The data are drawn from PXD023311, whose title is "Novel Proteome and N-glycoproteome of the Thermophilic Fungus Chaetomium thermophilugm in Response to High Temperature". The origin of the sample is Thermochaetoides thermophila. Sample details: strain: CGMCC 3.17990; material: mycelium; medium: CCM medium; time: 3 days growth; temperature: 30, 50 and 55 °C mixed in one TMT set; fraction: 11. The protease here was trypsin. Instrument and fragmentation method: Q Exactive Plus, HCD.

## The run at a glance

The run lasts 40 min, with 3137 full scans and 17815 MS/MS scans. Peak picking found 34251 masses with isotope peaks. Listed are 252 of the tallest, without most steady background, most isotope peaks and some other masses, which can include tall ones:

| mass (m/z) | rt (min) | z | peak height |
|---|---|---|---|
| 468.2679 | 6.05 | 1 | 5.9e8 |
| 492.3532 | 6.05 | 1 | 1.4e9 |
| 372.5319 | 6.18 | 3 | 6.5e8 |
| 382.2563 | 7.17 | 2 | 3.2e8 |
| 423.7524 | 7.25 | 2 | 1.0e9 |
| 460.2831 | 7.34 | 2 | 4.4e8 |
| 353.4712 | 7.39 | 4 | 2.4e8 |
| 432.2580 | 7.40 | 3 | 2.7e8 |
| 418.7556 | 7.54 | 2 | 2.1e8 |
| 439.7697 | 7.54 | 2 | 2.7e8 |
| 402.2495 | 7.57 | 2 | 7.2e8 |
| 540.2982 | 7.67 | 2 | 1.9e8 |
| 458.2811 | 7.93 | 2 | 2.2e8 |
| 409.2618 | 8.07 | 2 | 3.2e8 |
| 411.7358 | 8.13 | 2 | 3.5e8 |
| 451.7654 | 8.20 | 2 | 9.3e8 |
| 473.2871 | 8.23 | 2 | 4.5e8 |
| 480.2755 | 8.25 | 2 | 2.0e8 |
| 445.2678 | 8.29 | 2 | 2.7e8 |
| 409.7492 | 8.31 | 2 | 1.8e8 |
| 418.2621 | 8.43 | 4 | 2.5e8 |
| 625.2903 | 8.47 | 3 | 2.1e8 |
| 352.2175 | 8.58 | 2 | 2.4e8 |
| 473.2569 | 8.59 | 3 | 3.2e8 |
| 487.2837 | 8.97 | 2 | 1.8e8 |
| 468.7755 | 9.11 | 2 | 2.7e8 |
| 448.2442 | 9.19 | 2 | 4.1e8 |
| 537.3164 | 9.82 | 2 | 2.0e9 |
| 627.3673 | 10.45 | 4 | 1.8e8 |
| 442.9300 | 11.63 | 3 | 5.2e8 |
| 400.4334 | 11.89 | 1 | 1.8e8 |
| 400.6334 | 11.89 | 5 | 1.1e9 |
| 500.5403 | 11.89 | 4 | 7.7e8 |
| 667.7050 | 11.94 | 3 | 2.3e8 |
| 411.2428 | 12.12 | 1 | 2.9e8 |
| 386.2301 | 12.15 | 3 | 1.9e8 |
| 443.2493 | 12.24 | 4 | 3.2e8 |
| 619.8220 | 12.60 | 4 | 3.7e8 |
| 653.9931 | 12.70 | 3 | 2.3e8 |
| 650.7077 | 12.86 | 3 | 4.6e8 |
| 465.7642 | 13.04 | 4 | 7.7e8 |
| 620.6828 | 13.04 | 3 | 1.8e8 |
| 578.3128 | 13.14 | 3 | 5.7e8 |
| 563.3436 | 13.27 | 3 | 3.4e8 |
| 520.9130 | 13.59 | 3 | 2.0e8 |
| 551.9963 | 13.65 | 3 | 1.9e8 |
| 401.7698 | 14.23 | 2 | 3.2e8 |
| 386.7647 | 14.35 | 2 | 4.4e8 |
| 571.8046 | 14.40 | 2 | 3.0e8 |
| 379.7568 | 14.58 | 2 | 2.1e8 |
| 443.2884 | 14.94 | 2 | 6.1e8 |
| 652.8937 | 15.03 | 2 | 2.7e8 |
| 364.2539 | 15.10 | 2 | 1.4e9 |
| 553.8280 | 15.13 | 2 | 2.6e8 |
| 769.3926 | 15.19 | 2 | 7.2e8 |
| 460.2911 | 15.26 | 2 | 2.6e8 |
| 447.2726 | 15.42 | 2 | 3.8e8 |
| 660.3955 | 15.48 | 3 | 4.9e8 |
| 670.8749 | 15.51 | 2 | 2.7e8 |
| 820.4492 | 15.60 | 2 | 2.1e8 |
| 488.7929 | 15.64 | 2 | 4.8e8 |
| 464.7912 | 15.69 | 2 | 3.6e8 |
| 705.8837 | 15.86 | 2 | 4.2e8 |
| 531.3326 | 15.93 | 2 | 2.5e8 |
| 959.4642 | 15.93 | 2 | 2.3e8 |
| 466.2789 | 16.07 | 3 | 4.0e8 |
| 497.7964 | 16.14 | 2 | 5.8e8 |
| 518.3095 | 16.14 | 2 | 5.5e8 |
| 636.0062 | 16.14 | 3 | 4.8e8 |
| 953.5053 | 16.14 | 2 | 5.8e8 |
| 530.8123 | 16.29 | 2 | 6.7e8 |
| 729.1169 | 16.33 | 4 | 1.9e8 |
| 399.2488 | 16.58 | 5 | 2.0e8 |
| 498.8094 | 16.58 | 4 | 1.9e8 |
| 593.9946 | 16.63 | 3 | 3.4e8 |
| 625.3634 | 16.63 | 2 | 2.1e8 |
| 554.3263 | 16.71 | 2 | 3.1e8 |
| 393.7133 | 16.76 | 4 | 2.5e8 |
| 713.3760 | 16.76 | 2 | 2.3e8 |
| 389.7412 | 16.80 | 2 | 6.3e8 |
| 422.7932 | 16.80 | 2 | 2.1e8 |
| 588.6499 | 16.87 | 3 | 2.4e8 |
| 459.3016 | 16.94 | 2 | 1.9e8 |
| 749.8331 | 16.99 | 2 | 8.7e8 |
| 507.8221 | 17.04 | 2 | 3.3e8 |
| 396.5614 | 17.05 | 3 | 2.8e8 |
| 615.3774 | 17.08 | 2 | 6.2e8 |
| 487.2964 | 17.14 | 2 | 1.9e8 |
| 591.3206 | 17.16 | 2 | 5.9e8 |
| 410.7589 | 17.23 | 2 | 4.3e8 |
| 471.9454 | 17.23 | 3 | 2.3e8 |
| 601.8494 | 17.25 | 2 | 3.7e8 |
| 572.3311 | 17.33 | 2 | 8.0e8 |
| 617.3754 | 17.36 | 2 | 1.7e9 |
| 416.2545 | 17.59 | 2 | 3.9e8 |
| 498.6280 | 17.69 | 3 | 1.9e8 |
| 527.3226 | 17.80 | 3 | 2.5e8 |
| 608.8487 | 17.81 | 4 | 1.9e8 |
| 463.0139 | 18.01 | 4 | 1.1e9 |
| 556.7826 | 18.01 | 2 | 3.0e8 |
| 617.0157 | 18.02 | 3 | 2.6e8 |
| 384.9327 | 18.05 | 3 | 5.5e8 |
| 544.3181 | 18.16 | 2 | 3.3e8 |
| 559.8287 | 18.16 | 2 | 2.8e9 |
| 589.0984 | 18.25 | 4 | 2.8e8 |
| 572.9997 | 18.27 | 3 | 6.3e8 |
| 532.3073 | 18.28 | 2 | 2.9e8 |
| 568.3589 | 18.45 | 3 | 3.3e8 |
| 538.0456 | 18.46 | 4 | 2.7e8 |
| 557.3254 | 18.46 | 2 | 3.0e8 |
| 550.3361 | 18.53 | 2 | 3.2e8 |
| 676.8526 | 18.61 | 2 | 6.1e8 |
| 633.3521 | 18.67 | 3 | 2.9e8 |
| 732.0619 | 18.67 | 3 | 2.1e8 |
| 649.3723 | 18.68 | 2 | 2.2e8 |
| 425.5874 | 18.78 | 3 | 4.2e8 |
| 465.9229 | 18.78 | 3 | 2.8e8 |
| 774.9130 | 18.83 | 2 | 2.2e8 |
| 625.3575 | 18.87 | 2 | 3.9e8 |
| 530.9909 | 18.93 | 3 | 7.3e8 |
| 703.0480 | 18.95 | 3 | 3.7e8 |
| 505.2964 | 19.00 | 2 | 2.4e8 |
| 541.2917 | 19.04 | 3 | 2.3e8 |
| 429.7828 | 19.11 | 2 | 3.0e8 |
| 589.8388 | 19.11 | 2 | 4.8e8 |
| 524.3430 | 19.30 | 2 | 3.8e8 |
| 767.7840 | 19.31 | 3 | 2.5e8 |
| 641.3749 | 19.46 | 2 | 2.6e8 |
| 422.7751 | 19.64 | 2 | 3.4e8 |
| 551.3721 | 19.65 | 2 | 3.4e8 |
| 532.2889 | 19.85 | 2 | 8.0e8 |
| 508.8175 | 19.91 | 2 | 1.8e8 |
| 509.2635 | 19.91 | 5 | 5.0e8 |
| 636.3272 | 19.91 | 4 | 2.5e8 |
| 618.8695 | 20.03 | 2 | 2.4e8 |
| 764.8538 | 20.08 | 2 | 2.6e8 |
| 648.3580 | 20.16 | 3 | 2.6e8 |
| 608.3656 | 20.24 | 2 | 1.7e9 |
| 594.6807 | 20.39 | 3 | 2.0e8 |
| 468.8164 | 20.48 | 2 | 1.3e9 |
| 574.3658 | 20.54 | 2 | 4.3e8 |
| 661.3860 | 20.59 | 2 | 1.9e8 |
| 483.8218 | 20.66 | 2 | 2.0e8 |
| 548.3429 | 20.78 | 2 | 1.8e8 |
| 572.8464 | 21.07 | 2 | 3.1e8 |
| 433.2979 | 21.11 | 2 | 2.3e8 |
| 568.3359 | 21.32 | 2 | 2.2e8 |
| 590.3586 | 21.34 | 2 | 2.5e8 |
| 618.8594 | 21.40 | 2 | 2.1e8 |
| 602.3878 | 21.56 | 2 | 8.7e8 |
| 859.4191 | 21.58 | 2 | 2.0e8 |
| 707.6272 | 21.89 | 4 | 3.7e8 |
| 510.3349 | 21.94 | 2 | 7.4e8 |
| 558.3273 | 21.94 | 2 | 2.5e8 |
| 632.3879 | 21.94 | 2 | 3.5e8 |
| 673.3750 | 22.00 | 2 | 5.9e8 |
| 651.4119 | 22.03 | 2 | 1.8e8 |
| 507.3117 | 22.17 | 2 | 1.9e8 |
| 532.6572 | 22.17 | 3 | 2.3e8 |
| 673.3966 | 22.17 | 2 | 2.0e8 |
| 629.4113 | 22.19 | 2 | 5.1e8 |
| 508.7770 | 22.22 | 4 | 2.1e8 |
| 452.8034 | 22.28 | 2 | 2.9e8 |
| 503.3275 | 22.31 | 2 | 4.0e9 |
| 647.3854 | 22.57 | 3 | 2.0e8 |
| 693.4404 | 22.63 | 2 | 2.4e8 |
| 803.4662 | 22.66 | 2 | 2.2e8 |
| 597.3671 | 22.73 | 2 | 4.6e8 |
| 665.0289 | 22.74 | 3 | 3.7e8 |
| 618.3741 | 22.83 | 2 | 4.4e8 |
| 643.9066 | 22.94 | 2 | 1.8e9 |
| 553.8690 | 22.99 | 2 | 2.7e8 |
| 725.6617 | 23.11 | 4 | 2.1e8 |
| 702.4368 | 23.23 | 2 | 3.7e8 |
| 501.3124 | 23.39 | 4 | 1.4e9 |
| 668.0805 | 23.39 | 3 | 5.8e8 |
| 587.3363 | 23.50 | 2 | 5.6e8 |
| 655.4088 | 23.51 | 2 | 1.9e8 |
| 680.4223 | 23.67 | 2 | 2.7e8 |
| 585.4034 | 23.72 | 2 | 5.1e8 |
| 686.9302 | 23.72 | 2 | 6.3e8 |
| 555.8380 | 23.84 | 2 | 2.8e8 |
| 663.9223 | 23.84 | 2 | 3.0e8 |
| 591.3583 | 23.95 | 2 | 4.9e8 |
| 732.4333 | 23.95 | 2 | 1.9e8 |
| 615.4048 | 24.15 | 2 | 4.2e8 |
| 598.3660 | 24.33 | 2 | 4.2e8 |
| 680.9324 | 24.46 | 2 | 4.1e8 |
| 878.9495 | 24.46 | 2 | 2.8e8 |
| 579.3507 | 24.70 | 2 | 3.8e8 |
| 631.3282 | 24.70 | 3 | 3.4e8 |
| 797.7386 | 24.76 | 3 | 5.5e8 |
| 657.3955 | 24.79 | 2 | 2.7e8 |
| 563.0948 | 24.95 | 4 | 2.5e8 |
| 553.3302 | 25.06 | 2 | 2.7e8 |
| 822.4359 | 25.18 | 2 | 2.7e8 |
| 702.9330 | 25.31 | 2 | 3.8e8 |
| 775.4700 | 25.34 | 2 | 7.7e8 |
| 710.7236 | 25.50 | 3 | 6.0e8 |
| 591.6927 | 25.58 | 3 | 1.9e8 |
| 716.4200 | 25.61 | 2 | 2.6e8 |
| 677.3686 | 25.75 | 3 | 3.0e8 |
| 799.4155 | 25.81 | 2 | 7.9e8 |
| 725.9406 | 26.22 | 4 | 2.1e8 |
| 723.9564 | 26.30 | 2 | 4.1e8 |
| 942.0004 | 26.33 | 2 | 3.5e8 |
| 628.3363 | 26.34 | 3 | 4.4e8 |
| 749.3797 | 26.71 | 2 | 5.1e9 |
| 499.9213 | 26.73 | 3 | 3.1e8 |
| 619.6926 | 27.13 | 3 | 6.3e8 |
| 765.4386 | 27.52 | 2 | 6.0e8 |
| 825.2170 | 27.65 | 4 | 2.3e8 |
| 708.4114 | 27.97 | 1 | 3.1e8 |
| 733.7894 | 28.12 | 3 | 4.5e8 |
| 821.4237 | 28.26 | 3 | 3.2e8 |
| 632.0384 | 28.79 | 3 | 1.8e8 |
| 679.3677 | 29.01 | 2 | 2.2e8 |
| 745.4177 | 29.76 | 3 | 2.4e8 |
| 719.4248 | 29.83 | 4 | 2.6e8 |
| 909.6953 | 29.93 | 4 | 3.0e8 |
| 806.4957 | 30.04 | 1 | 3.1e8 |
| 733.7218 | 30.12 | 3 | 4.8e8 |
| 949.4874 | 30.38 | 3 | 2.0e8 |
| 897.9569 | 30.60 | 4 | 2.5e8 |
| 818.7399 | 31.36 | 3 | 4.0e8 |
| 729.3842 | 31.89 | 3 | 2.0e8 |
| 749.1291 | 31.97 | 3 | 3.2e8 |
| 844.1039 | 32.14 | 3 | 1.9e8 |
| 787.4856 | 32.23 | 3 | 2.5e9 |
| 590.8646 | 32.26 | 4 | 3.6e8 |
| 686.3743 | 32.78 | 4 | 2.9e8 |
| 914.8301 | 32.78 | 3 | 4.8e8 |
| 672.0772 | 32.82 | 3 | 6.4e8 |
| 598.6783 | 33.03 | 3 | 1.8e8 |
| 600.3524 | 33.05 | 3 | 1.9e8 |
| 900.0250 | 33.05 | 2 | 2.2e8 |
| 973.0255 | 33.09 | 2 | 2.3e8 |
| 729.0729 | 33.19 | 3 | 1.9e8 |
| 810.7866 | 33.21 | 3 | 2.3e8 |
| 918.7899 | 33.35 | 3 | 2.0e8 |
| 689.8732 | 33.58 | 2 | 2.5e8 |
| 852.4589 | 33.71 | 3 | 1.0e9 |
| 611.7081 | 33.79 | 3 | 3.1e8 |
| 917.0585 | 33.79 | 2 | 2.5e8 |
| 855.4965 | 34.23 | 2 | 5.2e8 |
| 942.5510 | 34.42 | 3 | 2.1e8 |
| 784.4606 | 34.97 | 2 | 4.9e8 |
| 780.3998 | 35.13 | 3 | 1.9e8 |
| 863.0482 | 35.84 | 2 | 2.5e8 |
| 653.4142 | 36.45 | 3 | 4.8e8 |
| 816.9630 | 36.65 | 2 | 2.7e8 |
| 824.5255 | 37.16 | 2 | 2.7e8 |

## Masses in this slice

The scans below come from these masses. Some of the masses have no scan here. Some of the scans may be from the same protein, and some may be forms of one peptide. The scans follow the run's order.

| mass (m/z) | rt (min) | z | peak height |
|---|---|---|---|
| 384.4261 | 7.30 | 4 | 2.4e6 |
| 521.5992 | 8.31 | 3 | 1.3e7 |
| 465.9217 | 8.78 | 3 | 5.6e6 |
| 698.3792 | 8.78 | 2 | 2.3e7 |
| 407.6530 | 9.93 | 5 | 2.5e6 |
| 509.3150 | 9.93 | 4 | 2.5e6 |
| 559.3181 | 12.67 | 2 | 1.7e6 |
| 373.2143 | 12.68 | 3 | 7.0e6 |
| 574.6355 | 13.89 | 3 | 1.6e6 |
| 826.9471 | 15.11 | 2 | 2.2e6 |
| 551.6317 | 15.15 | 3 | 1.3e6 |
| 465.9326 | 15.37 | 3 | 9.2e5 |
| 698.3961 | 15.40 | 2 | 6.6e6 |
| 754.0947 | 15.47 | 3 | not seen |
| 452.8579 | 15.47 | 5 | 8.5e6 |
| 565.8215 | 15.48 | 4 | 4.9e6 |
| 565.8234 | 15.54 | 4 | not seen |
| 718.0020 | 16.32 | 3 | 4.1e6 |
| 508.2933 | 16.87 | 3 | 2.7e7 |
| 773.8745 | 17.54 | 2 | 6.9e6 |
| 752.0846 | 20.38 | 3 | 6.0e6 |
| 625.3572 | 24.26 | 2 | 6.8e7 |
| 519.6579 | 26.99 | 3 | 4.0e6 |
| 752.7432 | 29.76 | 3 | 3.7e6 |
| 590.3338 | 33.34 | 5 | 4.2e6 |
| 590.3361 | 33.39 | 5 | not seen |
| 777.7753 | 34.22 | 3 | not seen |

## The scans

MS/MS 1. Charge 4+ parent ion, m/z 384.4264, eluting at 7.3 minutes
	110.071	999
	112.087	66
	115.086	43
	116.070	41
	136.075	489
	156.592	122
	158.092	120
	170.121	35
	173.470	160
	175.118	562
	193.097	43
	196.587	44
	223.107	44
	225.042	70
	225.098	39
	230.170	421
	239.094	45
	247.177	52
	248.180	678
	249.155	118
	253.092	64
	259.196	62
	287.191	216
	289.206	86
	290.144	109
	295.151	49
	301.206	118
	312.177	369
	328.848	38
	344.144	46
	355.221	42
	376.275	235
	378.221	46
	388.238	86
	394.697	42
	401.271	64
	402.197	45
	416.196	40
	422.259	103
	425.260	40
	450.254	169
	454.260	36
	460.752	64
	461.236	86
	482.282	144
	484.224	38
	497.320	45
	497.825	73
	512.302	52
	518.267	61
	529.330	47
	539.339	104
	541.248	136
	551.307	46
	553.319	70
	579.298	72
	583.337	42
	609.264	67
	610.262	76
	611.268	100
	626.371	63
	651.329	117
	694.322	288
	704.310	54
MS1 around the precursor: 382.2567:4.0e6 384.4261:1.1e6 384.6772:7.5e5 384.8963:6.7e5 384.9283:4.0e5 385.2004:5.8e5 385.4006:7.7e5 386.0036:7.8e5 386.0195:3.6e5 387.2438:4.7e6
Peak assignments:
175.118	y1
312.177	y2
156.592	y2(2+)
484.224	y4
541.248	y5
704.310	y6
287.191	b1
450.254	b2
579.298	b3
694.322	b4
416.196	b5(2+)
158.092	y1-NH3
295.151	y2-NH3
344.144	y6-NH3(2+)
259.196	a1
422.259	a2
551.307	a3
225.098	int(DH-CO)
253.092	int(DH)
110.071	immonium H
112.087	immonium R-NH3
136.075	immonium Y
230.170	cleaved tag
What it could be:
* (tmt)-GYEDHYGGDHR 0.99

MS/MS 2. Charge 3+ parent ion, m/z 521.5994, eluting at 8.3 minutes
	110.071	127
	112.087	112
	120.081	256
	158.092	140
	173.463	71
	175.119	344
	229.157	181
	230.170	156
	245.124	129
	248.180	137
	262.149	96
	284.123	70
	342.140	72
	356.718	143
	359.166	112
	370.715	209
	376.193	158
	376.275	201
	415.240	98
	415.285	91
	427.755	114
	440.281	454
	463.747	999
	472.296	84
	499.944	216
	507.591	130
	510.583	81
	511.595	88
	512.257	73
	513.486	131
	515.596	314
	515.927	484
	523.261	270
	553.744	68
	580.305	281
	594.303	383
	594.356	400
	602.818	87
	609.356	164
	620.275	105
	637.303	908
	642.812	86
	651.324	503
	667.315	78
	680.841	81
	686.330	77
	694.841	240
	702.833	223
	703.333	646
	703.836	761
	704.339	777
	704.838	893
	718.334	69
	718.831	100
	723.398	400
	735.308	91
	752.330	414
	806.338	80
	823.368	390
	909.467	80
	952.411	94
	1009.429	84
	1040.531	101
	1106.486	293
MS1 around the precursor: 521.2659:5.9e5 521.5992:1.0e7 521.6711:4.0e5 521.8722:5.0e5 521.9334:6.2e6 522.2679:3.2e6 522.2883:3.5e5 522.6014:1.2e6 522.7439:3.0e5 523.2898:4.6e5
Peak assignments:
175.119	y1
262.149	y2
376.193	y3
523.261	y4
637.303	y5
752.330	y6
823.368	y7
952.411	y8
1009.429	y9
1106.486	y10
553.744	y10(2+)
229.157	b2(2+)
370.715	b5(2+)
463.747	b7(2+)
1040.531	b8
594.303	b9(2+)
651.324	b10(2+)
694.841	b11(2+)
158.092	y1-NH3
245.124	y2-NH3
359.166	y3-NH3
620.275	y5-NH3
735.308	y6-NH3
806.338	y7-NH3
440.281	b2-NH3
594.356	b4-NH3
723.398	b5-NH3
909.467	b7-NH3
512.257	b8-NH3(2+)
642.812	b10-NH3(2+)
686.330	b11-NH3(2+)
515.596	precursor-H2O(3+)
515.927	precursor-NH3(3+)
284.123	int(PGE)
112.087	immonium R-NH3
120.081	immonium F
230.170	cleaved tag
What it could be:
* (tmt)-ARPGEADNFNSR 0.99

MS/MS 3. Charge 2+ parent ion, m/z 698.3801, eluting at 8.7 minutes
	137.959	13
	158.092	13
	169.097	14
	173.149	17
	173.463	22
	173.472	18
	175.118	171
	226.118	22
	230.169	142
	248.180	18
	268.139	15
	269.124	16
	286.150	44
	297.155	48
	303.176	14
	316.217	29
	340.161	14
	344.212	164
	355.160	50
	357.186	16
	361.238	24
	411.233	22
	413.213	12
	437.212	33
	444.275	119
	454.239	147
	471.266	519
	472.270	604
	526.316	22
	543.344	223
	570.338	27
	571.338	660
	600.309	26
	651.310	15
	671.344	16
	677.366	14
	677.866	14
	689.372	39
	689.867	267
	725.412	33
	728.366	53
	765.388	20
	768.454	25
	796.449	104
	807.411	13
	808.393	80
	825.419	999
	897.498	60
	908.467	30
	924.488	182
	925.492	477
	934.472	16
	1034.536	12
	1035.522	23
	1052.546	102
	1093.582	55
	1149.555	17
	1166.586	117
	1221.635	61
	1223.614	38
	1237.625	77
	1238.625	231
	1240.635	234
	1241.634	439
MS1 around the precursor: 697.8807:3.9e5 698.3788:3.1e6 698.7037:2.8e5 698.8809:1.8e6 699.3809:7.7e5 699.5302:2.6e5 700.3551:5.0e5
Peak assignments:
175.118	y1
303.176	y2
471.266	y4
600.309	y5
671.344	y6
728.366	y7
825.419	y8
413.213	y8(2+)
924.488	y9
1052.546	y10
344.212	b1
472.270	b2
571.338	b3
725.412	b5
796.449	b6
925.492	b7
1093.582	b9
1221.635	b10
158.092	y1-NH3
286.150	y2-NH3
357.186	y3-NH3
454.239	y4-NH3
807.411	y8-H2O
808.393	y8-NH3
1034.536	y10-H2O
1035.522	y10-NH3
908.467	b7-NH3
316.217	a1
444.275	a2
543.344	a3
768.454	a6
897.498	a7
689.372	precursor-H2O(2+)
689.867	precursor-NH3(2+)
169.097	int(PA)
226.118	int(PGA)
297.155	int(PAQ)
355.160	int(PGAE)
230.169	cleaved tag
What it could be:
* (tmt)-NQVPGAEPAQR 0.99

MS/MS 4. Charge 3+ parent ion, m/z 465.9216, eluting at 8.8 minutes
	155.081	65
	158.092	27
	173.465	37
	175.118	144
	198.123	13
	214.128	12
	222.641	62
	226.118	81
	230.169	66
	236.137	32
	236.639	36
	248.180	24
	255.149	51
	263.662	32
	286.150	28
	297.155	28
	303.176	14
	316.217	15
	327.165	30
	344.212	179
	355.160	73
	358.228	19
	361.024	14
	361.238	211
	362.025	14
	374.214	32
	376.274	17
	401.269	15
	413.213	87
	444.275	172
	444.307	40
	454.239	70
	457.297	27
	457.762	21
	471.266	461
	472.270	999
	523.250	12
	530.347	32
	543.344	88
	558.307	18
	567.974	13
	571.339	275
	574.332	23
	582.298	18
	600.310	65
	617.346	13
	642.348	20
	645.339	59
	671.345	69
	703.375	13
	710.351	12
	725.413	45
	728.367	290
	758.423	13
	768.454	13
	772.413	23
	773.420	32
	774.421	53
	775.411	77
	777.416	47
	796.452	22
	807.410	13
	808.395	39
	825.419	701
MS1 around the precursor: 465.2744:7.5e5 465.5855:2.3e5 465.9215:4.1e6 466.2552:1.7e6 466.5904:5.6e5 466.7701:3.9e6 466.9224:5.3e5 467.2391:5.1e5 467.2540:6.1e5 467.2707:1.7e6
The same neutral mass as scan 3, at another charge and at about the same time. Recurring here: scan 3's y1, y2, y4, y5, y6, y7, y8 and y8(2+).
Peak assignments:
175.118	y1
303.176	y2
374.214	y3
471.266	y4
236.137	y4(2+)
600.310	y5
671.345	y6
728.367	y7
825.419	y8
413.213	y8(2+)
344.212	b1
472.270	b2
571.339	b3
725.413	b5
796.452	b6
158.092	y1-NH3
286.150	y2-NH3
454.239	y4-NH3
582.298	y5-H2O
710.351	y7-H2O
807.410	y8-H2O
808.395	y8-NH3
316.217	a1
444.275	a2
543.344	a3
768.454	a6
155.081	int(PG)
226.118	int(PGA)
297.155	int(PAQ)
355.160	int(PGAE)
523.250	int(PGAEPA)
230.169	cleaved tag
What it could be:
* (tmt)-NQVPGAEPAQR 0.99

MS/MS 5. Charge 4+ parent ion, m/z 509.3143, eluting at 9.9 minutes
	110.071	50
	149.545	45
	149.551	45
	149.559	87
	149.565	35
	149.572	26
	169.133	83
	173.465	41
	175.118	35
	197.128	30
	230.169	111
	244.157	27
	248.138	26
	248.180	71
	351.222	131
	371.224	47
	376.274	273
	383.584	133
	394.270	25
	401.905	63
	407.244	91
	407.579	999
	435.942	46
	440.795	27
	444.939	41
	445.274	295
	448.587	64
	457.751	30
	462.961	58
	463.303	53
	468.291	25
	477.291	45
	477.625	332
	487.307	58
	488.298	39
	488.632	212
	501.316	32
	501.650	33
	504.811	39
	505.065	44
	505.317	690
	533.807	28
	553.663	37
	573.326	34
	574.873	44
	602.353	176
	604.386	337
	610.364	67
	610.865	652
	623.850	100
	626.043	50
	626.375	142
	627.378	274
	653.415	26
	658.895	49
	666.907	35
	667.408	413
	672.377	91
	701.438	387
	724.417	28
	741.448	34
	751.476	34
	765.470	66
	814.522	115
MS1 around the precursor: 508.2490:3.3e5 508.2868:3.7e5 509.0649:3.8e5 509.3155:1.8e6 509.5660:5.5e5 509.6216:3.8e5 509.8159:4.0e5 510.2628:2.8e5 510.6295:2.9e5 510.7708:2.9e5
Peak assignments:
376.274	y1
505.317	y2
604.386	y3
701.438	y4
351.222	y4(2+)
814.522	y5
724.417	y10(2+)
440.795	b3(2+)
610.865	b6(2+)
407.579	b6(3+)
667.408	b7(2+)
445.274	b7(3+)
477.625	b8(3+)
765.470	b9(2+)
553.663	b10(3+)
487.307	y2-H2O
244.157	y2-H2O(2+)
602.353	b6-NH3(2+)
658.895	b7-NH3(2+)
504.811	precursor-H2O(4+)
169.133	int(PV-CO)
197.128	int(PV)
110.071	immonium H
230.169	cleaved tag
505.065	precursor-H2O(4+) iso1
What it could be:
* (tmt)-K(tmt)HRPQDLPVEK(tmt) 0.99

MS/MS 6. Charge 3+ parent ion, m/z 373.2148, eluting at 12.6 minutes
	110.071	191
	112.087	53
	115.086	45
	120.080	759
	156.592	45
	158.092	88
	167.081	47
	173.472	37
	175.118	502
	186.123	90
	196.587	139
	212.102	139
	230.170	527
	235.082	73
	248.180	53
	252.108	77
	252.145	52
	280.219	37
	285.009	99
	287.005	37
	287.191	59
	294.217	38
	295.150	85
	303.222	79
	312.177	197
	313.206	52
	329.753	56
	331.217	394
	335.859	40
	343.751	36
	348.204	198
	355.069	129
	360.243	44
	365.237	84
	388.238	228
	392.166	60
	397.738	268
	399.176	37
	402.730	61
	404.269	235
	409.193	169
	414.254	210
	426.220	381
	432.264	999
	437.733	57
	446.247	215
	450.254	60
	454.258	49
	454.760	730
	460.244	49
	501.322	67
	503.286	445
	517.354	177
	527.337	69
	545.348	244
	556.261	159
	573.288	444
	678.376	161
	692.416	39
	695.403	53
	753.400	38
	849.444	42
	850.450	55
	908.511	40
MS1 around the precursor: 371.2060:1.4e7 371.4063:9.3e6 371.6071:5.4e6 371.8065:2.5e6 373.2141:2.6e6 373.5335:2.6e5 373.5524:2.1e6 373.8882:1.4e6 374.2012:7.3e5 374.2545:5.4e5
Peak assignments:
175.118	y1
312.177	y2
156.592	y2(2+)
426.220	y3
573.288	y4
331.217	b1
432.264	b2
545.348	b3
692.416	b4
158.092	y1-NH3
295.150	y2-NH3
409.193	y3-NH3
556.261	y4-NH3
414.254	b2-H2O
527.337	b3-H2O
303.222	a1
404.269	a2
517.354	a3
252.108	int(NH)
399.176	int(FNH)
110.071	immonium H
112.087	immonium R-NH3
120.080	immonium F
230.170	cleaved tag
What it could be:
* (tmt)-TTIFNHR 0.99

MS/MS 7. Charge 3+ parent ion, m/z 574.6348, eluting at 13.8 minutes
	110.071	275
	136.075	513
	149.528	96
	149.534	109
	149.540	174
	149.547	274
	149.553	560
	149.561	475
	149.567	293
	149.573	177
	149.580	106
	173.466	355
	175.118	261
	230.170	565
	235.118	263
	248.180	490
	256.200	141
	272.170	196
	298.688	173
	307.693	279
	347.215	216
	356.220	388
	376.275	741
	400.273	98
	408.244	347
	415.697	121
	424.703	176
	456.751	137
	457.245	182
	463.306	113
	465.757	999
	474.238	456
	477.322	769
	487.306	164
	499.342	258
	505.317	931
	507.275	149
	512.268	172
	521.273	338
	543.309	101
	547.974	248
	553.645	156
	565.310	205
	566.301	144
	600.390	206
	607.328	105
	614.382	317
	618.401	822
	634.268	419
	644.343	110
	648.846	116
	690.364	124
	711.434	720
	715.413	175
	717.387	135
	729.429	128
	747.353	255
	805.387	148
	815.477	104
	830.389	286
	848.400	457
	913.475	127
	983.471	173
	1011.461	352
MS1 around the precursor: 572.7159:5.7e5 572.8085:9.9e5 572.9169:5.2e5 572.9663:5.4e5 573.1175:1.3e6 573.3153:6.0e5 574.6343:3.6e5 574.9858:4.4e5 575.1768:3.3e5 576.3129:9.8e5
Peak assignments:
376.275	y1
477.322	y2
614.382	y3
307.693	y3(2+)
711.434	y4
356.220	y4(2+)
474.238	b2
634.268	b3
747.353	b4
848.400	b5
1011.461	b6
298.688	y3-H2O(2+)
347.215	y4-H2O(2+)
830.389	b5-H2O
983.471	a6
110.071	immonium H
136.075	immonium Y
230.170	cleaved tag
What it could be:
* (tmt)-EN(deam)C(cam)ITYPHTK(tmt) 0.98

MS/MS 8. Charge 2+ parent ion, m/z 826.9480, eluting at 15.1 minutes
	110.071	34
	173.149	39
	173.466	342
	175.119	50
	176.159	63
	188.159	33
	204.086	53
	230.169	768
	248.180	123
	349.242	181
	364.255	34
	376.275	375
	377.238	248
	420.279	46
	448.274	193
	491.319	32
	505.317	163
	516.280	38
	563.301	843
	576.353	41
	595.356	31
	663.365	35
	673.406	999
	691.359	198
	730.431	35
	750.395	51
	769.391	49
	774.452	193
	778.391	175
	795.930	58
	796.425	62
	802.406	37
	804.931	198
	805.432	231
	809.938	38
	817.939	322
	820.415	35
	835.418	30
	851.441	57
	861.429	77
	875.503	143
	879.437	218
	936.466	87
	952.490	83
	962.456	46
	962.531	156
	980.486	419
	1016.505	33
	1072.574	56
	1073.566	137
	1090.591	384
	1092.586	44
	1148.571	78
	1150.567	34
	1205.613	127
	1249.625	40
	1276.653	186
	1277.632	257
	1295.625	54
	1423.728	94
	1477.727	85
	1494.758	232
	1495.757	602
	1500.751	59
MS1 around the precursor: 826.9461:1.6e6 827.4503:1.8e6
Peak assignments:
376.275	y1
505.317	y2
576.353	y3
673.406	y4
774.452	y5
875.503	y6
962.531	y7
1090.591	y8
1205.613	y9
1276.653	y10
377.238	b1
448.274	b2
563.301	b3
691.359	b4
778.391	b5
879.437	b6
980.486	b7
1148.571	b9
1072.574	y8-H2O
1073.566	y8-NH3
861.429	b6-H2O
349.242	a1
420.279	a2
663.365	a4
750.395	a5
851.441	a6
952.490	a7
817.939	precursor-H2O(2+)
230.169	cleaved tag
What it could be:
* (tmt)-FADQSTTPAEK(tmt) 0.99

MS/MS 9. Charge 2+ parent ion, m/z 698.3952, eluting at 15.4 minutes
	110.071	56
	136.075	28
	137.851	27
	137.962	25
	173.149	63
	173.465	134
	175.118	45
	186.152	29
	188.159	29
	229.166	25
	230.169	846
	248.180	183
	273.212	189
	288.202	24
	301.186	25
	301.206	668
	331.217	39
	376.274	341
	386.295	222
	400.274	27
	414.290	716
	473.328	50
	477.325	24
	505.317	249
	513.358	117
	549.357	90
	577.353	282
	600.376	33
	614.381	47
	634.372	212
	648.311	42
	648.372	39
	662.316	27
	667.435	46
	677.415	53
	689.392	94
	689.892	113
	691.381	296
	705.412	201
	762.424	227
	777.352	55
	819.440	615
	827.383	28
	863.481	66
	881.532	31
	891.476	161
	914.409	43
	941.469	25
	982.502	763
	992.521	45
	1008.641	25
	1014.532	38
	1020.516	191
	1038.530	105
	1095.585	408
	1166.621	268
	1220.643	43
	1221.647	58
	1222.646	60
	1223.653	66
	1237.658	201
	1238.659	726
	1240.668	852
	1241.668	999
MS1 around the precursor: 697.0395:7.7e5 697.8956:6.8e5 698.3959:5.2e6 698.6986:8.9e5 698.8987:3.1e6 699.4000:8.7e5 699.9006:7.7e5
Peak assignments:
376.274	y1
505.317	y2
691.381	y4
819.440	y6
982.502	y7
1095.585	y8
301.206	b1
414.290	b2
577.353	b3
634.372	b4
705.412	b5
891.476	b7
1020.516	b8
273.212	a1
386.295	a2
549.357	a3
677.415	a5
863.481	a7
992.521	a8
689.392	precursor-H2O(2+)
136.075	immonium Y
230.169	cleaved tag
689.892	precursor-H2O(2+) iso1
What it could be:
* (tmt)-AIYGAGEEK(tmt) 0.99

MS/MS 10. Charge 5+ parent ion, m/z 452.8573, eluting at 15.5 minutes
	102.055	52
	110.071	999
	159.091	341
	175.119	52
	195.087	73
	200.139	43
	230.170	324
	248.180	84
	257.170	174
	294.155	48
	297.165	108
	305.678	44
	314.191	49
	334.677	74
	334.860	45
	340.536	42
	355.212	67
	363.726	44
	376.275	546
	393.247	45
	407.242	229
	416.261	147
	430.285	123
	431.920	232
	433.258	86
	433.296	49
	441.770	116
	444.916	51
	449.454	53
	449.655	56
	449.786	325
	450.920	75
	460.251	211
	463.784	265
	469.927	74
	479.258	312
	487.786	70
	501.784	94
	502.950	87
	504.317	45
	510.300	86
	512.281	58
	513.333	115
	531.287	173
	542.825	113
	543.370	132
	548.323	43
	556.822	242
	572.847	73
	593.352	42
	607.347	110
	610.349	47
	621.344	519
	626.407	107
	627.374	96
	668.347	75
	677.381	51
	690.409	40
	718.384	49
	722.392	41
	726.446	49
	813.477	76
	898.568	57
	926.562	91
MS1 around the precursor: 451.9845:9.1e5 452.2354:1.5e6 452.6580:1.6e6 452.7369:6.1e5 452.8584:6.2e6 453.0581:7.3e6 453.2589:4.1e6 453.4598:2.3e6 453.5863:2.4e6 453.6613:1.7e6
Peak assignments:
376.275	y1
513.333	y2
257.170	y2(2+)
627.374	y3
314.191	y3(2+)
726.446	y4
363.726	y4(2+)
441.770	y6(2+)
510.300	y7(2+)
340.536	y7(3+)
813.477	b5
407.242	b5(2+)
926.562	b6
463.784	b6(2+)
556.822	b7(2+)
621.344	b8(2+)
460.251	b9(3+)
718.384	b10(2+)
479.258	b10(3+)
512.281	b11(3+)
610.349	y3-NH3
305.678	y3-NH3(2+)
355.212	y4-NH3(2+)
433.258	y6-NH3(2+)
501.784	y7-NH3(2+)
898.568	a6
449.454	precursor-NH3(5+)
195.087	int(HG)
294.155	int(HGV)
102.055	immonium E
110.071	immonium H
159.091	immonium W
230.170	cleaved tag
449.655	precursor-NH3(5+) iso1
What it could be:
* (tmt)-RIEQGIWEHGVVNHK(tmt) 0.99
Probable co-eluting peptide: (tmt)-LSLM(ox)HDGLAR, 3+, precursor 453.25. Ions: y1 175.119, y4 416.261, b2 430.285, y5 531.287, b3 543.370, y6 668.347

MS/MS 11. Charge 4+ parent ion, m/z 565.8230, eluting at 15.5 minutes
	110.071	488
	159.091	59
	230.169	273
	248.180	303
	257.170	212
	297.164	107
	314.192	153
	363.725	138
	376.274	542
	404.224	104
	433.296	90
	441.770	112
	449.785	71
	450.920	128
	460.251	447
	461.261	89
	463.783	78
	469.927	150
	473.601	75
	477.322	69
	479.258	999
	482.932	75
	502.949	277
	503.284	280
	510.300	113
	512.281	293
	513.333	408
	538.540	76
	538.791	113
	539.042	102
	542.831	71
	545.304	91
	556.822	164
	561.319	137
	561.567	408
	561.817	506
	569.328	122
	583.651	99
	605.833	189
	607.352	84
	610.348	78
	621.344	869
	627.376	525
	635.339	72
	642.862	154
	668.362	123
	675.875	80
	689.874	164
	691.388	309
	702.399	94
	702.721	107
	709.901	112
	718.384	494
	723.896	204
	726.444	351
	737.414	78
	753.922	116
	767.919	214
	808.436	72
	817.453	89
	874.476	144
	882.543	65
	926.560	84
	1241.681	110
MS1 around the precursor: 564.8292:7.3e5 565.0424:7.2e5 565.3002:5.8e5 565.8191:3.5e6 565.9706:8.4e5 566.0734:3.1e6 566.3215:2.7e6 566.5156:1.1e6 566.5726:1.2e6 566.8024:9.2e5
The same neutral mass as scan 10, in a different charge state and at about the same time. The peaks in common include scan 10's y2, y2(2+), y3, y3(2+), y4, y4(2+), y6(2+) and y7(2+).
Peak assignments:
376.274	y1
513.333	y2
257.170	y2(2+)
627.376	y3
314.192	y3(2+)
726.444	y4
363.725	y4(2+)
441.770	y6(2+)
510.300	y7(2+)
926.560	b6
463.783	b6(2+)
556.822	b7(2+)
1241.681	b8
621.344	b8(2+)
689.874	b9(2+)
460.251	b9(3+)
718.384	b10(2+)
479.258	b10(3+)
767.919	b11(2+)
512.281	b11(3+)
817.453	b12(2+)
545.304	b12(3+)
874.476	b13(2+)
610.348	y3-NH3
561.319	precursor-H2O(4+)
561.567	precursor-NH3(4+)
110.071	immonium H
159.091	immonium W
230.169	cleaved tag
561.817	precursor-NH3(4+) iso1
What it could be:
* (tmt)-RIEQGIWEHGVVNHK(tmt) 0.99

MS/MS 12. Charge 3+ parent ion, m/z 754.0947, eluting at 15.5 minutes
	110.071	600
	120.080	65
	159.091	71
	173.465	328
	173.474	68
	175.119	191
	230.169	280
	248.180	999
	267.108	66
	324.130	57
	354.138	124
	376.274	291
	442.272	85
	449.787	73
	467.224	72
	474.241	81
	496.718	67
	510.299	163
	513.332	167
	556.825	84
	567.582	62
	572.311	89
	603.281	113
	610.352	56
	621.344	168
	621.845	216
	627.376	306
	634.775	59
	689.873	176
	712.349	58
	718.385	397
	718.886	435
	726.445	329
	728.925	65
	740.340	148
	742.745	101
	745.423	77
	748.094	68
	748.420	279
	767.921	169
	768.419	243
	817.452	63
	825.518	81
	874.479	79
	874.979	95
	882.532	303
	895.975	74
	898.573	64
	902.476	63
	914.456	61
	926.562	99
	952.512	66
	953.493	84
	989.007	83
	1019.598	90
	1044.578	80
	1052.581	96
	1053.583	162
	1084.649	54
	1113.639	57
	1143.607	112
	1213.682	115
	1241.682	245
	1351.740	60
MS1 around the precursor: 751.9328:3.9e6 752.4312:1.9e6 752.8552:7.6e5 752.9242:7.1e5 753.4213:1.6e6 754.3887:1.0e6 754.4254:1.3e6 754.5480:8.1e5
Same neutral mass as scan 11, at another charge and at about the same time. Recurring here: scan 11's b11(2+), b12(2+), b13(2+), y1, y2, y3, y4 and y7(2+).
Peak assignments:
376.274	y1
513.332	y2
627.376	y3
726.445	y4
825.518	y5
882.532	y6
1019.598	y7
510.299	y7(2+)
926.562	b6
556.825	b7(2+)
1241.682	b8
621.344	b8(2+)
689.873	b9(2+)
718.385	b10(2+)
767.921	b11(2+)
817.452	b12(2+)
874.479	b13(2+)
610.352	y3-NH3
1213.682	a8
748.094	precursor-H2O(3+)
748.420	precursor-NH3(3+)
267.108	int(EH)
324.130	int(EHG)
110.071	immonium H
159.091	immonium W
230.169	cleaved tag
621.845	b8(2+) iso1
718.886	b10(2+) iso1
768.419	b11(2+) iso1
874.979	b13(2+) iso1
What it could be:
* (tmt)-RIEQGIWEHGVVNHK(tmt) 0.99

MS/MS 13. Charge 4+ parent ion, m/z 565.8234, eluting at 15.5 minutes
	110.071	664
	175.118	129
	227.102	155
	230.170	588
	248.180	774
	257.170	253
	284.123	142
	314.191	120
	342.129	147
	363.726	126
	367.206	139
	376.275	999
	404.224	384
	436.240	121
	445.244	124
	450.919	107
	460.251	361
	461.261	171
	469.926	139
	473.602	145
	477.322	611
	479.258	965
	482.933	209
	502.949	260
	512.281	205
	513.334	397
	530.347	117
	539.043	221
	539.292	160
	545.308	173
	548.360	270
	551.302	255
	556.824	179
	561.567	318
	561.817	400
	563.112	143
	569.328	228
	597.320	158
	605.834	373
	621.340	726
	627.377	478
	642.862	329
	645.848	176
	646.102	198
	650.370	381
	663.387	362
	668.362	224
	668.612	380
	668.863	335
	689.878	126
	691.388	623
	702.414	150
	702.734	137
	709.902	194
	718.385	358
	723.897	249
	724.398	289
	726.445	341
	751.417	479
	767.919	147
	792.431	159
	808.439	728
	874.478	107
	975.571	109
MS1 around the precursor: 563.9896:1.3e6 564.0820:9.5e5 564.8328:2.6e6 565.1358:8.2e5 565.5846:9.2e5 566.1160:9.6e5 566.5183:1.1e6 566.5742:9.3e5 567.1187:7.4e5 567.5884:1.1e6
The same precursor as scan 11 and at about the same time. The peaks in common include scan 11's b13(2+), y1, y2, y2(2+), y3, y3(2+), y4 and y4(2+).
Peak assignments:
376.275	y1
513.334	y2
257.170	y2(2+)
627.377	y3
314.191	y3(2+)
726.445	y4
363.726	y4(2+)
724.398	y10(2+)
556.824	b7(2+)
621.340	b8(2+)
689.878	b9(2+)
460.251	b9(3+)
718.385	b10(2+)
479.258	b10(3+)
767.919	b11(2+)
512.281	b11(3+)
545.308	b12(3+)
874.478	b13(2+)
561.567	precursor-NH3(4+)
110.071	immonium H
230.170	cleaved tag
561.817	precursor-NH3(4+) iso1
What it could be:
* (tmt)-RIEQGIWEHGVVNHK(tmt) 0.99

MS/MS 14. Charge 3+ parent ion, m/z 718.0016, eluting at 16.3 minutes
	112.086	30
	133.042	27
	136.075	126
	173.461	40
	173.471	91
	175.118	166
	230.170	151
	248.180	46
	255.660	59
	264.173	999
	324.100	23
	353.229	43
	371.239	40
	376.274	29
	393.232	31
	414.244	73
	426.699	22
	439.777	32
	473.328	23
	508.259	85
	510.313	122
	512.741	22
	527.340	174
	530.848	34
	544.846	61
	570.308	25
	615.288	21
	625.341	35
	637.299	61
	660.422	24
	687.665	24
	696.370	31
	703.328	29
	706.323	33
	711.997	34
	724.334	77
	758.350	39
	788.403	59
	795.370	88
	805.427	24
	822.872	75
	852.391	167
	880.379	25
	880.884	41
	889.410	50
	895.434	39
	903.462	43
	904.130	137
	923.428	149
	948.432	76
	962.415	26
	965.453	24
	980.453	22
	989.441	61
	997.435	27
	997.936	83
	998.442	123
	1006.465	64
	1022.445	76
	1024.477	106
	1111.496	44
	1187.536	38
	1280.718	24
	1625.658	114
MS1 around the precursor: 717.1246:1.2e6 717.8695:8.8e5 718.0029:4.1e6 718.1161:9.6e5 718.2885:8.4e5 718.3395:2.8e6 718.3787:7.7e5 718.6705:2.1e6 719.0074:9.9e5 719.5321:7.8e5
Peak assignments:
175.118	y1
527.340	y4
264.173	y4(2+)
805.427	y6
965.453	y7
615.288	y9(2+)
758.350	y13(2+)
822.872	y14(2+)
880.379	y15(2+)
393.232	b1
508.259	b2
637.299	b3
724.334	b4
795.370	b5
852.391	b6
923.428	b7
1024.477	b8
1187.536	b9
1625.658	b12
989.441	b15(2+)
510.313	y4-NH3
255.660	y4-NH3(2+)
625.341	y5-NH3
788.403	y6-NH3
948.432	y7-NH3
1111.496	y8-NH3
706.323	b4-H2O
1006.465	b8-H2O
895.434	a7
711.997	precursor-H2O(3+)
324.100	int(YC(cam))
353.229	int(PVR)
112.086	immonium R-NH3
133.042	immonium C(cam)
136.075	immonium Y
230.170	cleaved tag
880.884	y15(2+) iso1
What it could be:
* (tmt)-YDESAGATYC(cam)YDPVRR 0.99

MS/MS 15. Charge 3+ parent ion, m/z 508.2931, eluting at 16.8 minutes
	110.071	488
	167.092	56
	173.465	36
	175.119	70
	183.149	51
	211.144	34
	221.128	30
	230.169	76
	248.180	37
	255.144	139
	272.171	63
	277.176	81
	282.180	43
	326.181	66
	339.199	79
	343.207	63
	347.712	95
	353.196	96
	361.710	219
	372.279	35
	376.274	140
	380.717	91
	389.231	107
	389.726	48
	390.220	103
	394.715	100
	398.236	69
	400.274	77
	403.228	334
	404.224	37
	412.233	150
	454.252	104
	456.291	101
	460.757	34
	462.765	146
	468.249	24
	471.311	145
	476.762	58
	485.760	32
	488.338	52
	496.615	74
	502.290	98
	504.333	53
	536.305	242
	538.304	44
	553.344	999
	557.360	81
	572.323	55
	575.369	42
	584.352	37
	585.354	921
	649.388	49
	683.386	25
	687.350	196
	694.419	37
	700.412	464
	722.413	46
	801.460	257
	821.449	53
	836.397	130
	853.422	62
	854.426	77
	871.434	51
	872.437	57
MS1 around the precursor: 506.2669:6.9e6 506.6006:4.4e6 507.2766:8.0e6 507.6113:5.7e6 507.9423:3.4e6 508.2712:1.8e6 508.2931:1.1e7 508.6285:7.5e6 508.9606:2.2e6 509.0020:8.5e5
Peak assignments:
175.119	y1
272.171	y2
343.207	y3
456.291	y4
553.344	y5
277.176	y5(2+)
700.412	y6
801.460	y7
400.274	b2
471.311	b3
585.354	b4
722.413	b5
361.710	b5(2+)
412.233	b6(2+)
255.144	y2-NH3
326.181	y3-NH3
683.386	y6-NH3
460.757	y8-H2O(2+)
353.196	b5-NH3(2+)
403.228	b6-H2O(2+)
476.762	b7-H2O(2+)
372.279	a2
557.360	a4
694.419	a5
502.290	precursor-H2O(3+)
183.149	int(PI-CO)
211.144	int(PI)
282.180	int(PIA)
110.071	immonium H
230.169	cleaved tag
What it could be:
* (tmt)-GIANHTFPIAPR 0.99

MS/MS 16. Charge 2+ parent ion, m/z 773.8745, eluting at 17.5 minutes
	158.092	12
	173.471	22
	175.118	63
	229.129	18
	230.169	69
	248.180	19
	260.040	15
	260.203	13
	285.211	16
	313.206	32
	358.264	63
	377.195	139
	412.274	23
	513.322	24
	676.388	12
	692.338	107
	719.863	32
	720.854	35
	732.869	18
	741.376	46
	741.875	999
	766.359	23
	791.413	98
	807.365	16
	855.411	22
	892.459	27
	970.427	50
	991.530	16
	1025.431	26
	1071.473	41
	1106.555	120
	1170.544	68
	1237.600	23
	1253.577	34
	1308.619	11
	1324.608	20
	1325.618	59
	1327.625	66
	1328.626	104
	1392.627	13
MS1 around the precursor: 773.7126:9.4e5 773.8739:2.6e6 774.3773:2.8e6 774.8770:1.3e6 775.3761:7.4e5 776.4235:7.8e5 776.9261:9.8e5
Peak assignments:
175.118	y1
377.195	y3
692.338	y6
807.365	y7
970.427	y8
1071.473	y9
855.411	b5
1170.544	b8
158.092	y1-NH3
229.129	y2-NH3
412.274	b2-CH4SO
513.322	b3-CH4SO
676.388	b4-CH4SO
791.413	b5-CH4SO
892.459	b6-CH4SO
991.530	b7-CH4SO
1106.555	b8-CH4SO
1237.600	b9-CH4SO
741.875	precursor-CH4SO(2+)
230.169	cleaved tag
What it could be:
* (tmt)-M(ox)VTYDTVDMAR 0.99

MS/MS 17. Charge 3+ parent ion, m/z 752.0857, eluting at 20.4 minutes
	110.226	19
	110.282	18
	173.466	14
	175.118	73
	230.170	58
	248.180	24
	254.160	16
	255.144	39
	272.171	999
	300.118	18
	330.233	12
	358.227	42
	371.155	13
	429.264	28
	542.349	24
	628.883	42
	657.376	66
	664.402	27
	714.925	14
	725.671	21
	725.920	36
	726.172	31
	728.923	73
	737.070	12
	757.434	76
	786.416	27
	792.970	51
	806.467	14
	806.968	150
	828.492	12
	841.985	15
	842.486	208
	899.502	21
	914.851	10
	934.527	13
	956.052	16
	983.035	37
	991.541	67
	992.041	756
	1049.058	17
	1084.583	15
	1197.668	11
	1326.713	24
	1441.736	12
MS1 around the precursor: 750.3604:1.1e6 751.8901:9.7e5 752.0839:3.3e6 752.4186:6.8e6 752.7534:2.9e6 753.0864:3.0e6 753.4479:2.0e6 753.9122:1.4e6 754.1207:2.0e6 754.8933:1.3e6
Peak assignments:
175.118	y1
272.171	y2
358.227	b1
429.264	b2
542.349	b3
657.376	b4
786.416	b5
899.502	b6
628.883	b7(2+)
664.402	b8(2+)
728.923	b9(2+)
757.434	b10(2+)
806.968	b11(2+)
842.486	b12(2+)
934.527	b14(2+)
992.041	b15(2+)
254.160	y2-H2O
255.144	y2-NH3
725.920	y12-H2O(2+)
983.035	b15-H2O(2+)
330.233	a1
300.118	int(PSD)
371.155	int(APSD)
230.170	cleaved tag
What it could be:
* (tmt)-QAIDELK(tmt)AEGVAPSDPR 0.99

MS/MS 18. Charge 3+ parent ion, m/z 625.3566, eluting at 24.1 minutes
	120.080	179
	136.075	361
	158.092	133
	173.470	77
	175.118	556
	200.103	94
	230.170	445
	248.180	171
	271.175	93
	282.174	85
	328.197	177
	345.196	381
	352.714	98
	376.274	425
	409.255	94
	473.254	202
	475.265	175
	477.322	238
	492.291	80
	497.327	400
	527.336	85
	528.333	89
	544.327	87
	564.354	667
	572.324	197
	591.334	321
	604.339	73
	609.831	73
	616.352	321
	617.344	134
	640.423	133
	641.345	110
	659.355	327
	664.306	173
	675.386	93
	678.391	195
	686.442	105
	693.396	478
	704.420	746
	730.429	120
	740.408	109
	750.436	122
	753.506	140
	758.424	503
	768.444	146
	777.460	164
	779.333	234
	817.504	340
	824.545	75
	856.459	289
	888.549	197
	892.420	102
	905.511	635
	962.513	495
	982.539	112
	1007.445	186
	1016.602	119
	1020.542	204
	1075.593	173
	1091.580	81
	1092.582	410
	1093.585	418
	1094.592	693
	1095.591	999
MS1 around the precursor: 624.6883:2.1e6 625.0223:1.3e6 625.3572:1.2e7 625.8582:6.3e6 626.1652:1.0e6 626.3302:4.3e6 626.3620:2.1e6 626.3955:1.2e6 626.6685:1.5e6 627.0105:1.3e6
Peak assignments:
376.274	y1
477.322	y2
564.354	y3
693.396	y4
856.459	y5
591.334	b3
704.420	b4
817.504	b5
888.549	b6
1016.602	b7
675.386	y4-H2O
527.336	b3-CH4SO
640.423	b4-CH4SO
753.506	b5-CH4SO
824.545	b6-CH4SO
136.075	immonium Y
230.170	cleaved tag
What it could be:
* (tmt)-M(ox)TIILAQYESTK(tmt) picked at isotope +2 0.99

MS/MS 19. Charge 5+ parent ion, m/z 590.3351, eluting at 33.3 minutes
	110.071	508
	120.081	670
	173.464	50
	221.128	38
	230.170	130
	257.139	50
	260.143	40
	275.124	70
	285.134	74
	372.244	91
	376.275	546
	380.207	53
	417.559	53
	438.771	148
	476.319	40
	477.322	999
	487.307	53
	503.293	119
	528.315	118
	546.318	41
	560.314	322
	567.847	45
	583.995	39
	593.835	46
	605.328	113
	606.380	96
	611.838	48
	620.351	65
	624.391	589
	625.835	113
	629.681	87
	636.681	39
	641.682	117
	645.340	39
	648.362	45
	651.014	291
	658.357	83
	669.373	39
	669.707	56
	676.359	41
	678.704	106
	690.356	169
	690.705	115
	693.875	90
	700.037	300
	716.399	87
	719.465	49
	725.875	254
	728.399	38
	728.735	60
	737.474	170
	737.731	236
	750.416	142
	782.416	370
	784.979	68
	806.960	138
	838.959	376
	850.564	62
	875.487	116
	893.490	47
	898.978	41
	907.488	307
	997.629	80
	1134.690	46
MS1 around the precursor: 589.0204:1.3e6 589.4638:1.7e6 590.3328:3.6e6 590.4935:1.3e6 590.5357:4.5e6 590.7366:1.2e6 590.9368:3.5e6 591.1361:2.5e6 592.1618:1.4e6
Peak assignments:
376.275	y1
477.322	y2
624.391	y3
737.474	y4
850.564	y5
997.629	y6
1134.690	y7
567.847	y7(2+)
784.979	y11(2+)
648.362	y14(3+)
372.244	b2
438.771	b4(2+)
503.293	b5(2+)
560.314	b6(2+)
625.835	b7(2+)
690.356	b8(2+)
725.875	b9(2+)
782.416	b10(2+)
838.959	b11(2+)
907.488	b12(2+)
605.328	b12(3+)
651.014	b13(3+)
700.037	b14(3+)
737.731	b15(3+)
606.380	y3-H2O
719.465	y4-H2O
898.978	b12-NH3(2+)
257.139	int(HF-CO)
275.124	int(HH)
285.134	int(HF)
487.307	int(K(tmt)E)
110.071	immonium H
120.081	immonium F
230.170	cleaved tag
What it could be:
* (tmt)-AAM(ox)K(tmt)ENMEALIHHFLLFTK(tmt) 0.99

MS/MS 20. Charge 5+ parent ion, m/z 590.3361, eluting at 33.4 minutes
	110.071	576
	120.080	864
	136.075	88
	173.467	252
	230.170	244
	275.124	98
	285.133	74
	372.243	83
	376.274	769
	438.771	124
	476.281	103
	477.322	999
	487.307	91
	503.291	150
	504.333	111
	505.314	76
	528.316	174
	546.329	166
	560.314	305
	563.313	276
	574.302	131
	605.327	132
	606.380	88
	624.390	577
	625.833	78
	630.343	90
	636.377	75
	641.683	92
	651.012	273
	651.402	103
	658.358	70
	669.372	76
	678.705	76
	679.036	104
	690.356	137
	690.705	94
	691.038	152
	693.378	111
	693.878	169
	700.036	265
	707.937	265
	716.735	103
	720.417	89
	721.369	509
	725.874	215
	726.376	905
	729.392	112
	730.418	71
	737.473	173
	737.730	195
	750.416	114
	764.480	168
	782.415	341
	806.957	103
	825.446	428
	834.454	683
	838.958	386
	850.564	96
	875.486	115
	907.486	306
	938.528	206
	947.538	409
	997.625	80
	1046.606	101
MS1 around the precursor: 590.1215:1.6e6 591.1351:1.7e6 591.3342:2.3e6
Same precursor as scan 19 and at about the same time. The peaks in common include that scan's b14(3+), b15(3+), y1, y2, y3, y4, y5 and y6.
Peak assignments:
376.274	y1
477.322	y2
624.390	y3
737.473	y4
850.564	y5
997.625	y6
636.377	y8(2+)
372.243	b2
438.771	b4(2+)
503.291	b5(2+)
560.314	b6(2+)
625.833	b7(2+)
690.356	b8(2+)
725.874	b9(2+)
782.415	b10(2+)
838.958	b11(2+)
907.486	b12(2+)
605.327	b12(3+)
651.012	b13(3+)
700.036	b14(3+)
737.730	b15(3+)
606.380	y3-H2O
275.124	int(HH)
285.133	int(HF)
487.307	int(K(tmt)E)
110.071	immonium H
120.080	immonium F
230.170	cleaved tag
What it could be:
* (tmt)-AAM(ox)K(tmt)ENMEALIHHFLLFTK(tmt) 0.99

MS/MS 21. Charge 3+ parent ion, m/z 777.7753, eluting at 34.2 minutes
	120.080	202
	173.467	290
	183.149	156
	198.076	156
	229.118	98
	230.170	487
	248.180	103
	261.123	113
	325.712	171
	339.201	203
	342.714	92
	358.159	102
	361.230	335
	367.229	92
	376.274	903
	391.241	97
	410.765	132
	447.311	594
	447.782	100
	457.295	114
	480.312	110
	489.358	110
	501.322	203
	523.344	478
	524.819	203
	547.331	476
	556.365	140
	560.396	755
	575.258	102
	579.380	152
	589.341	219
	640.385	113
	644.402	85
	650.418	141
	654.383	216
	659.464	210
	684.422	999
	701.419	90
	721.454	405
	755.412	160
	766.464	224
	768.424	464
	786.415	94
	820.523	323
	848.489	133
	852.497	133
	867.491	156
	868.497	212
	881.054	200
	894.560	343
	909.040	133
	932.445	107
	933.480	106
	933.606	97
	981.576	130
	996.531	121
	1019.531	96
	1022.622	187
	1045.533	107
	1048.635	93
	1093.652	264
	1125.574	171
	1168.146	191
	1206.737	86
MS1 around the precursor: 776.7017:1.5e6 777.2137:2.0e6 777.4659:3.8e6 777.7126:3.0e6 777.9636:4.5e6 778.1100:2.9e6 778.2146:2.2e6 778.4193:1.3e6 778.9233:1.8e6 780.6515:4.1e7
Peak assignments:
376.274	y1
523.344	y2
654.383	y3
768.424	y4
867.491	y5
996.531	y6
1125.574	y7
457.295	b2
556.365	b3
684.422	b4
894.560	b6
1022.622	b7
1093.652	b8
1206.737	b9
339.201	int(QPI)
358.159	int(EEV)
120.080	immonium F
230.170	cleaved tag
What it could be:
* (tmt)-LNVQPIQAIEEVNMFK(tmt) 0.99

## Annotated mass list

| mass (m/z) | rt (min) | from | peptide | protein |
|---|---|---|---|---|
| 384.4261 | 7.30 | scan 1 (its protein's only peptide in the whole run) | (tmt)-GYEDHYGGDHR | MAP kinase kinase-like protein (G0SDA6) (rests on one peptide) |
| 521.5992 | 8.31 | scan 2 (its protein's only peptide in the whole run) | (tmt)-ARPGEADNFNSR | Polyadenylation factor subunit 2 (G0SHB8) (rests on one peptide) |
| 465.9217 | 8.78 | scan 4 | (tmt)-NQVPGAEPAQR | Eukaryotic translation initiation factor 2A (G0S2J1) |
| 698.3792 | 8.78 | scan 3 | (tmt)-NQVPGAEPAQR | Eukaryotic translation initiation factor 2A (G0S2J1) |
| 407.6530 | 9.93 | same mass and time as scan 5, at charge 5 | (tmt)-K(tmt)HRPQDLPVEK(tmt) | chitinase (G0S2X6) |
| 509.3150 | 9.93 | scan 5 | (tmt)-K(tmt)HRPQDLPVEK(tmt) | chitinase (G0S2X6) |
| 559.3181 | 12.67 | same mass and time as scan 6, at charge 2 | (tmt)-TTIFNHR | Eukaryotic translation initiation factor 2A (G0S2J1) |
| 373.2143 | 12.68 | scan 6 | (tmt)-TTIFNHR | Eukaryotic translation initiation factor 2A (G0S2J1) |
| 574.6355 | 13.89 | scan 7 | (tmt)-EN(deam)C(cam)ITYPHTK(tmt) | chitinase (G0S2X6) |
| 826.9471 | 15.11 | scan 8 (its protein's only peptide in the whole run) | (tmt)-FADQSTTPAEK(tmt) | Major facilitator superfamily (MFS) profile domain-containing protein (G0S9Q9) (rests on one peptide) |
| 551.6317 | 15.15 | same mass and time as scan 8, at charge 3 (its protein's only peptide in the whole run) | (tmt)-FADQSTTPAEK(tmt) | Major facilitator superfamily (MFS) profile domain-containing protein (G0S9Q9) (rests on one peptide) |
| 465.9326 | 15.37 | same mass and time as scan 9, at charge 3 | (tmt)-AIYGAGEEK(tmt) | Nascent polypeptide-associated complex subunit beta (G0S1Q0) |
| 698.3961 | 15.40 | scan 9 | (tmt)-AIYGAGEEK(tmt) | Nascent polypeptide-associated complex subunit beta (G0S1Q0) |
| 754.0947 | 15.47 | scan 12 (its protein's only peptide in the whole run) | (tmt)-RIEQGIWEHGVVNHK(tmt) | DUF1237 domain-containing protein (G0S635) (rests on one peptide) |
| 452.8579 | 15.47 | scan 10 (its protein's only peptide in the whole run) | (tmt)-RIEQGIWEHGVVNHK(tmt) | DUF1237 domain-containing protein (G0S635) (rests on one peptide) |
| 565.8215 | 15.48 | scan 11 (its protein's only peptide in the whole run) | (tmt)-RIEQGIWEHGVVNHK(tmt) | DUF1237 domain-containing protein (G0S635) (rests on one peptide) |
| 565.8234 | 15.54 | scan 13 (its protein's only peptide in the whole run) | (tmt)-RIEQGIWEHGVVNHK(tmt) | DUF1237 domain-containing protein (G0S635) (rests on one peptide) |
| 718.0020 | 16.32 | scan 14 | (tmt)-YDESAGATYC(cam)YDPVRR | chitinase (G0S2X6) |
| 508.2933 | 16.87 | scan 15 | (tmt)-GIANHTFPIAPR | Eukaryotic translation initiation factor 2A (G0S2J1) |
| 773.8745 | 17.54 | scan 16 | (tmt)-M(ox)VTYDTVDMAR | chitinase (G0S2X6) |
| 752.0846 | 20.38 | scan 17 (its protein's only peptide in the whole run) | (tmt)-QAIDELK(tmt)AEGVAPSDPR | Signal recognition particle subunit SRP68 (G0S5V2) (rests on one peptide) |
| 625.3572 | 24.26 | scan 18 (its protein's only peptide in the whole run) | (tmt)-M(ox)TIILAQYESTK(tmt) picked at isotope +2 | Putative cytoplasm protein (G0SFB0) (rests on one peptide) |
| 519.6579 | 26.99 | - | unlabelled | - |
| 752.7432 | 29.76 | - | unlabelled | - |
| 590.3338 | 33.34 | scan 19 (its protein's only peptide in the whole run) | (tmt)-AAM(ox)K(tmt)ENMEALIHHFLLFTK(tmt) | NADH-ubiquinone oxidoreductase 49 kDa subunit-like protein (G0SCG0) (rests on one peptide) |
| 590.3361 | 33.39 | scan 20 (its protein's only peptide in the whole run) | (tmt)-AAM(ox)K(tmt)ENMEALIHHFLLFTK(tmt) | NADH-ubiquinone oxidoreductase 49 kDa subunit-like protein (G0SCG0) (rests on one peptide) |
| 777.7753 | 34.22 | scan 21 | (tmt)-LNVQPIQAIEEVNMFK(tmt) | Nascent polypeptide-associated complex subunit beta (G0S1Q0) |

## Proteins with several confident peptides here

- Scans 3, 4, 6 and 15: 3 peptides of Eukaryotic translation initiation factor 2A (CTHT_0017410, G0S2J1, Chaetomium thermophilum). These scans cover residues 300-318 and 497-507 of its 677 residues.
- Scans 5, 7, 14 and 16: 4 peptides of chitinase (CTHT_0018850, G0S2X6, Chaetomium thermophilum). These scans cover residues 24-34, 308-323, 325-335 and 382-391 of its 402 residues.
- Scans 9 and 21: 2 peptides of Nascent polypeptide-associated complex subunit beta (CTHT_0014390, G0S1Q0, Chaetomium thermophilum). These scans cover residues 86-101 and 124-132 of its 215 residues.